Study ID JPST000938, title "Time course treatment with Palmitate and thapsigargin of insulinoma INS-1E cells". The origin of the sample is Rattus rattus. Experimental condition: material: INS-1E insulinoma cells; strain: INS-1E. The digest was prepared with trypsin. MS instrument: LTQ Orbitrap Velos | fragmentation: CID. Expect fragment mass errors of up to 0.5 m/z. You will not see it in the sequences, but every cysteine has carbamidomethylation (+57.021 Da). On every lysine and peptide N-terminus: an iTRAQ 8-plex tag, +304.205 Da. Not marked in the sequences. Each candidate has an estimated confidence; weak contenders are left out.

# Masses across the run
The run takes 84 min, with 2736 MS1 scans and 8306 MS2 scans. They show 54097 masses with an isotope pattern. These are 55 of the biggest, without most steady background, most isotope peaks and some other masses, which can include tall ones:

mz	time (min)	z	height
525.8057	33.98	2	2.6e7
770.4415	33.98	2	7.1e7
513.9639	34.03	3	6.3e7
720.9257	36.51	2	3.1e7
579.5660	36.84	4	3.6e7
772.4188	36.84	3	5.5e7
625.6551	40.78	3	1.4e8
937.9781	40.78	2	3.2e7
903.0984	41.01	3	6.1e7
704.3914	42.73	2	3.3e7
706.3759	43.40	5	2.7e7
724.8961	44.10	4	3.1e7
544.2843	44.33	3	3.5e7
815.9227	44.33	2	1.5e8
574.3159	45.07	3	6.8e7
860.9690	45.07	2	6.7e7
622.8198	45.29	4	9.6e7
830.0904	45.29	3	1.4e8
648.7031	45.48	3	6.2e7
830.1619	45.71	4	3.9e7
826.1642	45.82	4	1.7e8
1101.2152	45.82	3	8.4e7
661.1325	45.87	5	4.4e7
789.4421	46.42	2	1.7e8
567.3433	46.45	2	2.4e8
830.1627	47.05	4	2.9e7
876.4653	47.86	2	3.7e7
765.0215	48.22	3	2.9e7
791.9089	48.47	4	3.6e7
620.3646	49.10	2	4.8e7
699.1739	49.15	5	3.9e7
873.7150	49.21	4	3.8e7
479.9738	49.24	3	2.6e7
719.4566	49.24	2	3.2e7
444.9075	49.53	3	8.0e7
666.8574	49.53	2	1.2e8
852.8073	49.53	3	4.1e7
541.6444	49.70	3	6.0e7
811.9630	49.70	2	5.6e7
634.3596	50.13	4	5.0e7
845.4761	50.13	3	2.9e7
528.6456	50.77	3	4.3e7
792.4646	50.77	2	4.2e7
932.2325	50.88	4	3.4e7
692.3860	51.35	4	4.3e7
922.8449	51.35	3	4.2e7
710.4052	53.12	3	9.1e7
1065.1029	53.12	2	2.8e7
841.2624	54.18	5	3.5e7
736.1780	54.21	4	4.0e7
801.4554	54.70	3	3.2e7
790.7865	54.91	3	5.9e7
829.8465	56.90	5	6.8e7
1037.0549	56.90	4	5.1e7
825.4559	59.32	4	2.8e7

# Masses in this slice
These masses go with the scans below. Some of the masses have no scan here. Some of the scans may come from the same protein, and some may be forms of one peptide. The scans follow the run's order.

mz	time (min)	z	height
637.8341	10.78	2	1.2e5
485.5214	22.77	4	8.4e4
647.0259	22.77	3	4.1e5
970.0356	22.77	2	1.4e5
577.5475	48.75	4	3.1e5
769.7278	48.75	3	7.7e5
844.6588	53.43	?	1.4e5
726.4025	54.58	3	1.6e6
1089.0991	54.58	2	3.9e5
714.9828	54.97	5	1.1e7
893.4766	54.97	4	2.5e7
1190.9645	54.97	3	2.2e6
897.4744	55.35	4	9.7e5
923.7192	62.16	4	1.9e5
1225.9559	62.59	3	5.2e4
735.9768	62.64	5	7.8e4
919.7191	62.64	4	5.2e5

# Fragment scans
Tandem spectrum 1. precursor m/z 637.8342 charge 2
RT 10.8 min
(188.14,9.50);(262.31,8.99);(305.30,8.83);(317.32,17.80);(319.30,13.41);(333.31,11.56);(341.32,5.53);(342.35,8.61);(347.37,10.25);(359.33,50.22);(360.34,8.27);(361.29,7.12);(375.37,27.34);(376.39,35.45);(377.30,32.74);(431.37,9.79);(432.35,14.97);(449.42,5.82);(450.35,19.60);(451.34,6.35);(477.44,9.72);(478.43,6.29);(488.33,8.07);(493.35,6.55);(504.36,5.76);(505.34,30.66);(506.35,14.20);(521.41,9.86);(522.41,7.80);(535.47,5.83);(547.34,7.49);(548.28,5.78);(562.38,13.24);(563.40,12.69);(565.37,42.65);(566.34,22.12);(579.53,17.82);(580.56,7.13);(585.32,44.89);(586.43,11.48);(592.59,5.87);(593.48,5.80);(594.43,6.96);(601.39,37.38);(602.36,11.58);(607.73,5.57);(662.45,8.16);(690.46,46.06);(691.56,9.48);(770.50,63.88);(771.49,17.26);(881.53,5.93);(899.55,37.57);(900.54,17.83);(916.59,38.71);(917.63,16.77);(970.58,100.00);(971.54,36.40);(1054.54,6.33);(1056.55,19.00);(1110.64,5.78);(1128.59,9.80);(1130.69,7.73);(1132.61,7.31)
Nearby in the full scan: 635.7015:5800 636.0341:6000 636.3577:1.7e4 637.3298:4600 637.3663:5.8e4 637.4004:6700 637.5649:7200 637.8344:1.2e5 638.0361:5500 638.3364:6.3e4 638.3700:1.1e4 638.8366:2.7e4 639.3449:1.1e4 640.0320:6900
Ions assigned: 770.50 = y7; 359.33 = y3; 690.46 = b4; 585.32 = y5; 916.59 = b6; 899.55 = y8; 376.39 = b1; 505.34 = b2; 450.35 = y8^2; 900.54 = y8 13C; 771.49 = y7 13C; 917.63 = b6 13C; 562.38 = b3; 586.43 = y5 13C; 477.44 = a2; 691.56 = b4 13C; 262.31 = y2; 342.35 = y3-NH3; 360.34 = y3 13C; 662.45 = a4; 488.33 = y4; 881.53 = y8-H2O; 341.32 = y3-H2O
Candidates:
1) AEGQPEPSR	almost certain
From: Receptor-type tyrosine-protein phosphatase-like N (Ptprn, Q63259, Rattus norvegicus)

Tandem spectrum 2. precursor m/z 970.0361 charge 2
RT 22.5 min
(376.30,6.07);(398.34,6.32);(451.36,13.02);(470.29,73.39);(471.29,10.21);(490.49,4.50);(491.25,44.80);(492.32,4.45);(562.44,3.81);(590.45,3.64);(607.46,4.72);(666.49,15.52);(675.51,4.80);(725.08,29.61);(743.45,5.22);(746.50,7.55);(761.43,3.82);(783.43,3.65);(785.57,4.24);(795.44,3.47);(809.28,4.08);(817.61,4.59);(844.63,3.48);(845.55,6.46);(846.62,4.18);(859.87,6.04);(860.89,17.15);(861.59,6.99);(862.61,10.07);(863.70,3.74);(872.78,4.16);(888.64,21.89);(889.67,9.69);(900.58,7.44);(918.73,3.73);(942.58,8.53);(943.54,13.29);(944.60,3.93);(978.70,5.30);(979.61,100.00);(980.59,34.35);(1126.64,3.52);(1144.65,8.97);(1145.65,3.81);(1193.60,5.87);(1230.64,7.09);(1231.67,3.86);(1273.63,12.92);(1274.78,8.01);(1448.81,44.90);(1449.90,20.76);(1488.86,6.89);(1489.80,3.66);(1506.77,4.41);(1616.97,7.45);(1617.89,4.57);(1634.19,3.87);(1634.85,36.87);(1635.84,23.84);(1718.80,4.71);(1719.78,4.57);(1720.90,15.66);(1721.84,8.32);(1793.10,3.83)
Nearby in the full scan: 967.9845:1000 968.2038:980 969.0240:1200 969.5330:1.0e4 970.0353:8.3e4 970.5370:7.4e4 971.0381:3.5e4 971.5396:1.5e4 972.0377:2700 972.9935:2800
Ions assigned: 979.61 = y6; 1448.81 = y10; 491.25 = b2; 980.59 = y6 13C; 725.08 = y10^2; 1449.90 = y10 13C; 666.49 = y3; 943.54 = b6-NH3; 451.36 = y1; 1273.63 = b9; 1144.65 = b8; 942.58 = b6-H2O; 1274.78 = b9 13C; 746.50 = b4; 1488.86 = b11; 845.55 = b5; 376.30 = b1; 1193.60 = y8; 675.51 = y9^2; 817.61 = a5; 490.49 = y6^2; 492.32 = b2 13C; 846.62 = b5 13C; 944.60 = b6-NH3 13C; 1145.65 = b8 13C; 1489.80 = b11 13C; 590.45 = b3; 1126.64 = b8-H2O; 795.44 = y4
Candidates:
1) ADVRVDPSESQK	almost certain
From: Ectonucleotide pyrophosphatase/phosphodiesterase family member 3 (Enpp3, P97675, Rattus norvegicus)

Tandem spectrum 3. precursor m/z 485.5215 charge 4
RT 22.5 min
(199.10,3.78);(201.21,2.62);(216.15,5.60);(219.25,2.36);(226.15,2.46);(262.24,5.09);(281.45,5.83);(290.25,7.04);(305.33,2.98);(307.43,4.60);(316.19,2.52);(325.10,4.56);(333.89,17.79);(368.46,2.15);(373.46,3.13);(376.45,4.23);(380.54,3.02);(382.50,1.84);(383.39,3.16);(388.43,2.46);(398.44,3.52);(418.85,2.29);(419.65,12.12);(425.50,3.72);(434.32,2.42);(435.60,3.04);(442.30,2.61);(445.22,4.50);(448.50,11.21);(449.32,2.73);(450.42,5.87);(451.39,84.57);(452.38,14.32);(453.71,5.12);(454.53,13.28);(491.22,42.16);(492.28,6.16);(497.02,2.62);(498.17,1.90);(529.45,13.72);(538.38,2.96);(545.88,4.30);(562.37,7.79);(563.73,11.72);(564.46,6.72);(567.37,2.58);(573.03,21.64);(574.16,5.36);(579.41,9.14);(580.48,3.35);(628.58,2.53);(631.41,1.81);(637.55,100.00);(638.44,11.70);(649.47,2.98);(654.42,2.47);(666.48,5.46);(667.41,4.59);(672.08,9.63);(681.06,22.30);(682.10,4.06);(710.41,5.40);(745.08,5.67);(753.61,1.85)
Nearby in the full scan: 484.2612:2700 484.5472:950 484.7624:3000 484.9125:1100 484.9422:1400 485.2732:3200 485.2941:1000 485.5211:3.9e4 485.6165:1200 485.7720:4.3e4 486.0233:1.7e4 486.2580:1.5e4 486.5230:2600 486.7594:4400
Ions assigned: 637.55 = b9^2; 451.39 = y1; 491.22 = b2; 681.06 = b10^2; 573.03 = b8^2; 333.89 = y3^2; 452.38 = y1 13C; 529.45 = b7^2; 672.08 = b10-H2O^2; 579.41 = y2; 492.28 = b2 13C; 580.48 = y2 13C
Candidates:
1) ADVRVDPSESQK	almost certain
From: Ectonucleotide pyrophosphatase/phosphodiesterase family member 3 (Enpp3, P97675, Rattus norvegicus)

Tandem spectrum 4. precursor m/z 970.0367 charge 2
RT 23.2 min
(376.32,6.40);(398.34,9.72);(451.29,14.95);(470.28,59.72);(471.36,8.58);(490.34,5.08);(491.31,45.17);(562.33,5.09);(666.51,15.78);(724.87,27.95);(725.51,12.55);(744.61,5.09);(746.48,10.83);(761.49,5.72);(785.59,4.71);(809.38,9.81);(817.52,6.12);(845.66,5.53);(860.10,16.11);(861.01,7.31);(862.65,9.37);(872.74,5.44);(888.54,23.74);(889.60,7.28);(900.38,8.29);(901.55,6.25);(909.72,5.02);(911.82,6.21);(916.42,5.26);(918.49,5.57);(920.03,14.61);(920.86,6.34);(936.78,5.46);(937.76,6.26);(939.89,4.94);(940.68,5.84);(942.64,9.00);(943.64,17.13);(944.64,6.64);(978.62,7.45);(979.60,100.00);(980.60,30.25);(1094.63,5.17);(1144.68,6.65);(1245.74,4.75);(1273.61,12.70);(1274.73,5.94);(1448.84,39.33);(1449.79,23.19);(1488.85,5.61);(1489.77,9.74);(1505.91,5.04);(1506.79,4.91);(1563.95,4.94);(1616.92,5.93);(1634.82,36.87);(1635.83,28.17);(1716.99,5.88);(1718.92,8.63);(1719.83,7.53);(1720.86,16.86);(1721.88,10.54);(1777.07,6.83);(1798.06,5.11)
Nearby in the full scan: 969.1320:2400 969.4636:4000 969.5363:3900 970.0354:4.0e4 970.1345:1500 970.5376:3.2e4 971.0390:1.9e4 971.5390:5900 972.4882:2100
The same precursor as scan 2. Recurring here: that scan's b9, b11, y1, y3, y6, y6^2, y10 and y10^2.
Ions assigned: 979.60 = y6; 491.31 = b2; 1448.84 = y10; 980.60 = y6 13C; 724.87 = y10^2; 1449.79 = y10 13C; 943.64 = b6-NH3; 666.51 = y3; 451.29 = y1; 1273.61 = b9; 746.48 = b4; 942.64 = b6-H2O; 1144.68 = b8; 944.64 = b6-NH3 13C; 376.32 = b1; 817.52 = a5; 1274.73 = b9 13C; 1488.85 = b11; 845.66 = b5; 1094.63 = y7; 490.34 = y6^2; 1563.95 = y11; 1245.74 = a9
Candidates:
1) ADVRVDPSESQK	almost certain
From: Ectonucleotide pyrophosphatase/phosphodiesterase family member 3 (Enpp3, P97675, Rattus norvegicus)

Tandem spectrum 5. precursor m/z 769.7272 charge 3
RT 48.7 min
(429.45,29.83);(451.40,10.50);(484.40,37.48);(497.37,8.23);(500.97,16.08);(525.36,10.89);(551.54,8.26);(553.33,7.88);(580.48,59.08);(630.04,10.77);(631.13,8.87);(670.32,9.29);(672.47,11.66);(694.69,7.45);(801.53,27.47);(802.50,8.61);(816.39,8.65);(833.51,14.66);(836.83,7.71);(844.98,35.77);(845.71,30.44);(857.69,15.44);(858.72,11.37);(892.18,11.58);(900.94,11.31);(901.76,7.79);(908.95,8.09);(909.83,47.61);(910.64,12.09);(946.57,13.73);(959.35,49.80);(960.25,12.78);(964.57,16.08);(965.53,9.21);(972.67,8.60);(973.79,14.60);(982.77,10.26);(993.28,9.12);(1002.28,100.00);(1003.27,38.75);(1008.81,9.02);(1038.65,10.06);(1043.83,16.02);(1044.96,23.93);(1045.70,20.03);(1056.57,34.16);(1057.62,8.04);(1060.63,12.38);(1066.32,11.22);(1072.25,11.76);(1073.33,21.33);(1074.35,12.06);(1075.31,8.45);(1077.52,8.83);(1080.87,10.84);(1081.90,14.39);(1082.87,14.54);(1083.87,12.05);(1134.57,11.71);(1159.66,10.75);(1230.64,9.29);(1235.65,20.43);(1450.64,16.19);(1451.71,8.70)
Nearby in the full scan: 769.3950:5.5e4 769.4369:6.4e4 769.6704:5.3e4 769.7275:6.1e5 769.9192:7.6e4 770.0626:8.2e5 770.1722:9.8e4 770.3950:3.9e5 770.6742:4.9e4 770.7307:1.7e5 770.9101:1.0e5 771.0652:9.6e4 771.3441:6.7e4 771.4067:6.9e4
Ions assigned: 429.45 = y4^2; 801.53 = b4; 1450.64 = b9; 964.57 = b5; 857.69 = y4; 973.79 = y12^2; 946.57 = b5-H2O; 672.47 = b3 or y8^2; 892.18 = y11^2; 525.36 = b2; 1230.64 = y7; 965.53 = b5 13C; 1077.52 = b6; 1451.71 = b9 13C; 802.50 = b4 13C; 972.67 = y5; 551.54 = y6^2
Candidates:
1) GYFEYIEEN(+0.98)KYSR	almost certain
From: Heterogeneous nuclear ribonucleoprotein U (Hnrnpu, Q6IMY8, Rattus norvegicus)

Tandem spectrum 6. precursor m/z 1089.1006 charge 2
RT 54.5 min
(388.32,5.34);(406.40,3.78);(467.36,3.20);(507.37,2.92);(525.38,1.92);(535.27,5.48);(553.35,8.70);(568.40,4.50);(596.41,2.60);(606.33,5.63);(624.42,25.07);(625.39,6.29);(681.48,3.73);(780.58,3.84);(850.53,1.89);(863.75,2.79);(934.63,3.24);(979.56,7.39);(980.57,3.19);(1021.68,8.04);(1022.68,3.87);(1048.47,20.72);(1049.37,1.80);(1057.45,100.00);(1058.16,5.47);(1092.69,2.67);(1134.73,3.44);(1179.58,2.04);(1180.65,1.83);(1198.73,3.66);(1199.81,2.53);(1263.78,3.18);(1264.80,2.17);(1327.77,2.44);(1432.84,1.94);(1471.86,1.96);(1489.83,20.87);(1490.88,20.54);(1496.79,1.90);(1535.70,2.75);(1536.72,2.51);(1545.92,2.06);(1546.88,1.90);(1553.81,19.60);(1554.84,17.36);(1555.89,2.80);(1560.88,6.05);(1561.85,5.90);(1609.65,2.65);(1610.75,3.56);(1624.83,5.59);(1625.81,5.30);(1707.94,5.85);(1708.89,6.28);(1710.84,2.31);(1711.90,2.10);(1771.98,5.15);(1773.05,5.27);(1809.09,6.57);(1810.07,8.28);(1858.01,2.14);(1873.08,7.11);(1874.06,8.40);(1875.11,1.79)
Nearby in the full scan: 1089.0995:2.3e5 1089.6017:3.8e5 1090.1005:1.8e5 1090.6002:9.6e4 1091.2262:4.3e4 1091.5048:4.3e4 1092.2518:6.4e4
Ions assigned: 624.42 = b3; 1553.81 = y11; 1554.84 = y11 13C; 553.35 = b2; 979.56 = b6; 625.39 = b3 13C; 606.33 = b3-H2O; 1624.83 = y12; 1625.81 = b12; 1773.05 = y13 13C; 1771.98 = y13; 406.40 = b1; 1198.73 = y8; 1092.69 = b7; 596.41 = a3; 1199.81 = y8 13C; 1327.77 = y9; 1179.58 = b8; 525.38 = a2; 850.53 = b5
Candidates:
1) TFAPEEISAM(+31.99)VLTK	highly likely
From: Endoplasmic reticulum chaperone BiP (Hspa5, P06761, Rattus norvegicus)

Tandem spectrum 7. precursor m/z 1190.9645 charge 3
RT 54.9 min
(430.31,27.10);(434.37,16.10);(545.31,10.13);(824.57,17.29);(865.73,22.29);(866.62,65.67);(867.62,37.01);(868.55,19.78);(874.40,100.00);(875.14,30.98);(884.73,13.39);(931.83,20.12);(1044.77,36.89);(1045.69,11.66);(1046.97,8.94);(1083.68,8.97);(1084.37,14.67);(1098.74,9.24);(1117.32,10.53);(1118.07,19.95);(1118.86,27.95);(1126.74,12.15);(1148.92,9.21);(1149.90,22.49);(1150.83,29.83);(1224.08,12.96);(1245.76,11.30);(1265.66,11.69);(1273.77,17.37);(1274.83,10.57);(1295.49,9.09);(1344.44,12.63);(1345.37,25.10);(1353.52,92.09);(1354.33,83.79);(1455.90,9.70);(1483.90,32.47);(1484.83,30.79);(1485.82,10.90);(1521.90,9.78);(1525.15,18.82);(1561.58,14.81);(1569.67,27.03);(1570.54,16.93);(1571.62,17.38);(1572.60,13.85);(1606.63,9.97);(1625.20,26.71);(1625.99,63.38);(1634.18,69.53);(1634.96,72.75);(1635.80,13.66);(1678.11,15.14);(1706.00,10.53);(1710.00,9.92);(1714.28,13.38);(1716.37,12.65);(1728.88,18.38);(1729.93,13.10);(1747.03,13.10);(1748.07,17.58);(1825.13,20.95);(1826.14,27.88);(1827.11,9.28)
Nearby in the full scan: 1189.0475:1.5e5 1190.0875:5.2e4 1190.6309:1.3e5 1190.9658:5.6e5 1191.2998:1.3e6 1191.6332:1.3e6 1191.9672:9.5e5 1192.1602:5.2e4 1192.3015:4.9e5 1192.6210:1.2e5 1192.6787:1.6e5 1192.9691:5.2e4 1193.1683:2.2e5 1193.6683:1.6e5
Ions assigned: 874.40 = y14^2; 1353.52 = y22^2; 866.62 = b2; 867.62 = b2 13C; 1044.77 = y17^2; 1483.90 = b7; 1484.83 = b7 13C; 1826.14 = b10 13C; 430.31 = y3; 1569.67 = y23^2; 1149.90 = y19^2; 1825.13 = b10; 931.83 = y15^2; 1748.07 = y14 13C; 1273.77 = b5; 434.37 = b1; 884.73 = y7; 1747.03 = y14; 1344.44 = b17^2 or y22-H2O^2; 1126.74 = b4; 1245.76 = a5; 1274.83 = b5 13C; 1117.32 = b13^2; 545.31 = y4; 1710.00 = b9; 1455.90 = a7; 1098.74 = a4; 1046.97 = y23^3
Candidates:
1) EKPYFPIPEDCTFIQNVPLEDRVR	almost certain
From: Heterogeneous nuclear ribonucleoprotein U (Hnrnpu, Q6IMY8, Rattus norvegicus)

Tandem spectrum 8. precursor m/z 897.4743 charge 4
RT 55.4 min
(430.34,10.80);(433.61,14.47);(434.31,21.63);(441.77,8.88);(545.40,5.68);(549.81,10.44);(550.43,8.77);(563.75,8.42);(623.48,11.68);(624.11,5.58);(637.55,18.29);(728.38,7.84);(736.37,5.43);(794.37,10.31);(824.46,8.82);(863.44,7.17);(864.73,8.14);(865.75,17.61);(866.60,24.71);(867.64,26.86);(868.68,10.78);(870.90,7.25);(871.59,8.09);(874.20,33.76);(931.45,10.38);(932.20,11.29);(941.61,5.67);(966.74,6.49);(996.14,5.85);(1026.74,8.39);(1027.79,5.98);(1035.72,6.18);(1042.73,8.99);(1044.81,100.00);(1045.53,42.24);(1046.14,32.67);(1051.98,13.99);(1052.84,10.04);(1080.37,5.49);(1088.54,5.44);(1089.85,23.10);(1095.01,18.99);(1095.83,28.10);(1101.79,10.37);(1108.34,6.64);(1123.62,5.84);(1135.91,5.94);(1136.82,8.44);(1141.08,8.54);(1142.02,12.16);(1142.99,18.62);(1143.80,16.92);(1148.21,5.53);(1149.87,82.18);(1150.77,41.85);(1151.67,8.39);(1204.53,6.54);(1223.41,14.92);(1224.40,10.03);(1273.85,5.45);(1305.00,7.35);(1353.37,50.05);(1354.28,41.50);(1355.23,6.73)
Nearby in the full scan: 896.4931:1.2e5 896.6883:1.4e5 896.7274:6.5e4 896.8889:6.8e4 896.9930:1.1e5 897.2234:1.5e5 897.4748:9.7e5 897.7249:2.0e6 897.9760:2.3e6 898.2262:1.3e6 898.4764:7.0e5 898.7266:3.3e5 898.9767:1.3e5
Ions assigned: none made
Candidates: no reliable match

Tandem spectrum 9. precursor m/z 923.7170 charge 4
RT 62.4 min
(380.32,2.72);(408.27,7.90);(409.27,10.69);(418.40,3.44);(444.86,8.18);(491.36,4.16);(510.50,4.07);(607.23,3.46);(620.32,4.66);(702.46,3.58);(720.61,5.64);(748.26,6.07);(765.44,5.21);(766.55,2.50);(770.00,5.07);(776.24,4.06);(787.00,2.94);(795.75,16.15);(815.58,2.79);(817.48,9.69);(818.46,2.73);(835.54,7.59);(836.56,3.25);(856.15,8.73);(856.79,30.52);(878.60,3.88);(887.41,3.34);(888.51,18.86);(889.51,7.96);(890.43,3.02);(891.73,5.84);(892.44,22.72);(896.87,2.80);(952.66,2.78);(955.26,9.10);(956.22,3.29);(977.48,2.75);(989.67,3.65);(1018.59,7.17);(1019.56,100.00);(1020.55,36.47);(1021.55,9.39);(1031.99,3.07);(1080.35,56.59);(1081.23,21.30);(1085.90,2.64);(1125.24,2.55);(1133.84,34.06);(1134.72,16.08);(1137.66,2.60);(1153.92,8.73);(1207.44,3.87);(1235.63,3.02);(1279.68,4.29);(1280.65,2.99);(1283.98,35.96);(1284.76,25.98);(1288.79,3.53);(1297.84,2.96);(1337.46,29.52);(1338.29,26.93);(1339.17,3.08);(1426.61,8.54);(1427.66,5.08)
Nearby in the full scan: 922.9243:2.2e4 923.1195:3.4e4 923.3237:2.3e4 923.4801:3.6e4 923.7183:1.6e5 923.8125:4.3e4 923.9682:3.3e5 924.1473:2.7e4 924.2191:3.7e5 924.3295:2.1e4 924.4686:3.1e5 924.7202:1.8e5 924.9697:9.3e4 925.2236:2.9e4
Ions assigned: 1019.56 = b7; 1020.55 = b7 13C; 1133.84 = y18^2; 1337.46 = y21^2; 888.51 = b6-H2O; 409.27 = y3; 817.48 = b5-H2O; 955.26 = y15^2; 1426.61 = b10; 889.51 = b6-H2O 13C; 835.54 = b5; 748.26 = b4; 1427.66 = b10 13C; 620.32 = b3; 1279.68 = b9; 491.36 = b2; 1288.79 = y20^2; 836.56 = b5 13C; 1280.65 = b9 13C
Candidates:
1) GEEQSAIPYFPFIP(+15.99)DQPFRVEILCEHPR	less likely
2) GEEQSAIPYFPFIPDQP(+15.99)FRVEILCEHPR	less likely
The site of the modification is ambiguous.
From: Galectin (Lgalsl, B4F7A3, Rattus norvegicus), if the peptide is right

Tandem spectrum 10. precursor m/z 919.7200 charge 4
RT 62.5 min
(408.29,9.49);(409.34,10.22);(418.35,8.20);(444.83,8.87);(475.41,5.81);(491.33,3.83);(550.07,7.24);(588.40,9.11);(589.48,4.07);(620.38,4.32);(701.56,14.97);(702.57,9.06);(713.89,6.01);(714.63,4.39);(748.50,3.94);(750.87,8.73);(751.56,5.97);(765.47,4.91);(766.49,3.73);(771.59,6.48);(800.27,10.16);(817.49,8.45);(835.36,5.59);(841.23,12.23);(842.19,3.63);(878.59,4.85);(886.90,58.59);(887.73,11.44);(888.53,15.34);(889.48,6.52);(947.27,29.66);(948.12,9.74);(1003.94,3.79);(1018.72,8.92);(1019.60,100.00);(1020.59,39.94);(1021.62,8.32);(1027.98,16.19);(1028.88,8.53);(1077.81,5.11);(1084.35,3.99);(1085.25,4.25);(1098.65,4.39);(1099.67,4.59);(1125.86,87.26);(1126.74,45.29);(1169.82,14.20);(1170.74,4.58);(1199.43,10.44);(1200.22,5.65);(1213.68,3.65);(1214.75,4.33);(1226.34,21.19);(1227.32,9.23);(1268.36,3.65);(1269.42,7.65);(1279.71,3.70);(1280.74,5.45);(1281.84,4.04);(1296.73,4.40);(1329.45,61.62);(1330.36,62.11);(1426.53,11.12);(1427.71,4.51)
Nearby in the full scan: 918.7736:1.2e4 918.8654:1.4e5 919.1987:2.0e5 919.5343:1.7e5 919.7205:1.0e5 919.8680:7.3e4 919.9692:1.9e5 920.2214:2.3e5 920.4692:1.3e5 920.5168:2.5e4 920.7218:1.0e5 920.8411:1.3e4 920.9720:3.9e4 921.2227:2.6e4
Ions assigned: 1019.60 = b7; 1125.86 = y18^2; 1329.45 = y21^2; 886.90 = y21^3; 1020.59 = b7 13C; 947.27 = y15^2; 888.53 = b6-H2O; 841.23 = y13^2; 1426.53 = b10; 1199.43 = y19^2; 409.34 = y3; 750.87 = y18^3; 817.49 = b5-H2O; 418.35 = b5^2; 835.36 = b5; 1280.74 = y20^2; 1427.71 = b10 13C; 1098.65 = b8-H2O; 620.38 = b3; 748.50 = b4; 491.33 = b2; 1279.71 = b9
Candidates:
1) GEEQSAIPYFPFIPDQPFRVEILCEHPR	highly likely
From: Galectin (Lgalsl, B4F7A3, Rattus norvegicus)

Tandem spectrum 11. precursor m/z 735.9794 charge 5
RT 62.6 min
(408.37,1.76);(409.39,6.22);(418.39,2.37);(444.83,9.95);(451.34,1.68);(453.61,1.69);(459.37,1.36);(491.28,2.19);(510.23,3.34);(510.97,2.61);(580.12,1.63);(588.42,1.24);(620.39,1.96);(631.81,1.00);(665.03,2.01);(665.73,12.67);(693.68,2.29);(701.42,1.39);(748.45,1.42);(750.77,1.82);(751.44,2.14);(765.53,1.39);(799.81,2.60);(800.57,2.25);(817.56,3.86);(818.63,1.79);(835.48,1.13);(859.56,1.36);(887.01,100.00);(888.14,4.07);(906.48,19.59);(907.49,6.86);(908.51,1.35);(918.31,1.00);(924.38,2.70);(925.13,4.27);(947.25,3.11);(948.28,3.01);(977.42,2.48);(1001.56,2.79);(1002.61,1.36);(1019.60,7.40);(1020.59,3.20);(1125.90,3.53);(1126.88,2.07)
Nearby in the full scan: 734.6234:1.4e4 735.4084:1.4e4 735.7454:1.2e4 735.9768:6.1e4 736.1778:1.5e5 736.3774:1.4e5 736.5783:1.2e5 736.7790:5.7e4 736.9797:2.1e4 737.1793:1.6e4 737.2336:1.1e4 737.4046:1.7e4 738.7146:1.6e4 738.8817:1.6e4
Same neutral mass as scan 10, in a different charge state and at about the same time. The peaks in common include scan 10's b2, b7, y3, y15^2 and y18^2.
Ions assigned: 906.48 = b6; 444.83 = b6-H2O^2; 1019.60 = b7; 409.39 = y3; 1125.90 = y18^2; 1020.59 = b7 13C; 947.25 = y15^2; 1001.56 = b7-H2O; 491.28 = b2; 1002.61 = b7-H2O 13C
Candidates:
1) GEEQSAIPYFPFIPDQPFRVEILCEHPR	highly likely
From: Galectin (Lgalsl, B4F7A3, Rattus norvegicus)

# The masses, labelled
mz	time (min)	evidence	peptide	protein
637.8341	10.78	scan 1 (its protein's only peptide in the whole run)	AEGQPEPSR	Ptprn (rests on one peptide)
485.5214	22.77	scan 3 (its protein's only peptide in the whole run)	ADVRVDPSESQK	Enpp3 (rests on one peptide)
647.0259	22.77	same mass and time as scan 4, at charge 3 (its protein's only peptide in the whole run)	ADVRVDPSESQK	Enpp3 (rests on one peptide)
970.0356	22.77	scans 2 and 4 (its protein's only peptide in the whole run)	ADVRVDPSESQK	Enpp3 (rests on one peptide)
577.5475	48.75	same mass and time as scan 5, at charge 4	GYFEYIEEN(+0.98)KYSR	Hnrnpu
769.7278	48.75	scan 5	GYFEYIEEN(+0.98)KYSR	Hnrnpu
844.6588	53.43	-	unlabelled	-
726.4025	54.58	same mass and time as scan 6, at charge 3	TFAPEEISAM(+31.99)VLTK	Hspa5
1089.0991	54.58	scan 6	TFAPEEISAM(+31.99)VLTK	Hspa5
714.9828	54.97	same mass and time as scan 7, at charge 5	EKPYFPIPEDCTFIQNVPLEDRVR	Hnrnpu
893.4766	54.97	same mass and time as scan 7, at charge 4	EKPYFPIPEDCTFIQNVPLEDRVR	Hnrnpu
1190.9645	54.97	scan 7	EKPYFPIPEDCTFIQNVPLEDRVR	Hnrnpu
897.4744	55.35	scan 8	unlabelled	-
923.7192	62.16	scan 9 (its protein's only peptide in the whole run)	GEEQSAIPYFPFIP(+15.99)DQPFRVEILCEHPR (only a guess)	Lgalsl, if the peptide is right (rests on one peptide)
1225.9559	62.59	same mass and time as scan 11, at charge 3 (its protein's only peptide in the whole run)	GEEQSAIPYFPFIPDQPFRVEILCEHPR	Lgalsl (rests on one peptide)
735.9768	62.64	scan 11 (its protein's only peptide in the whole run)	GEEQSAIPYFPFIPDQPFRVEILCEHPR	Lgalsl (rests on one peptide)
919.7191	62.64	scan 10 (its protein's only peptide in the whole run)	GEEQSAIPYFPFIPDQPFRVEILCEHPR	Lgalsl (rests on one peptide)

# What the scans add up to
- Scans 5 and 7: 2 peptides of Heterogeneous nuclear ribonucleoprotein U (Hnrnpu, Q6IMY8, Rattus norvegicus). These scans cover residues 230-242 and 437-460 of its 798 residues.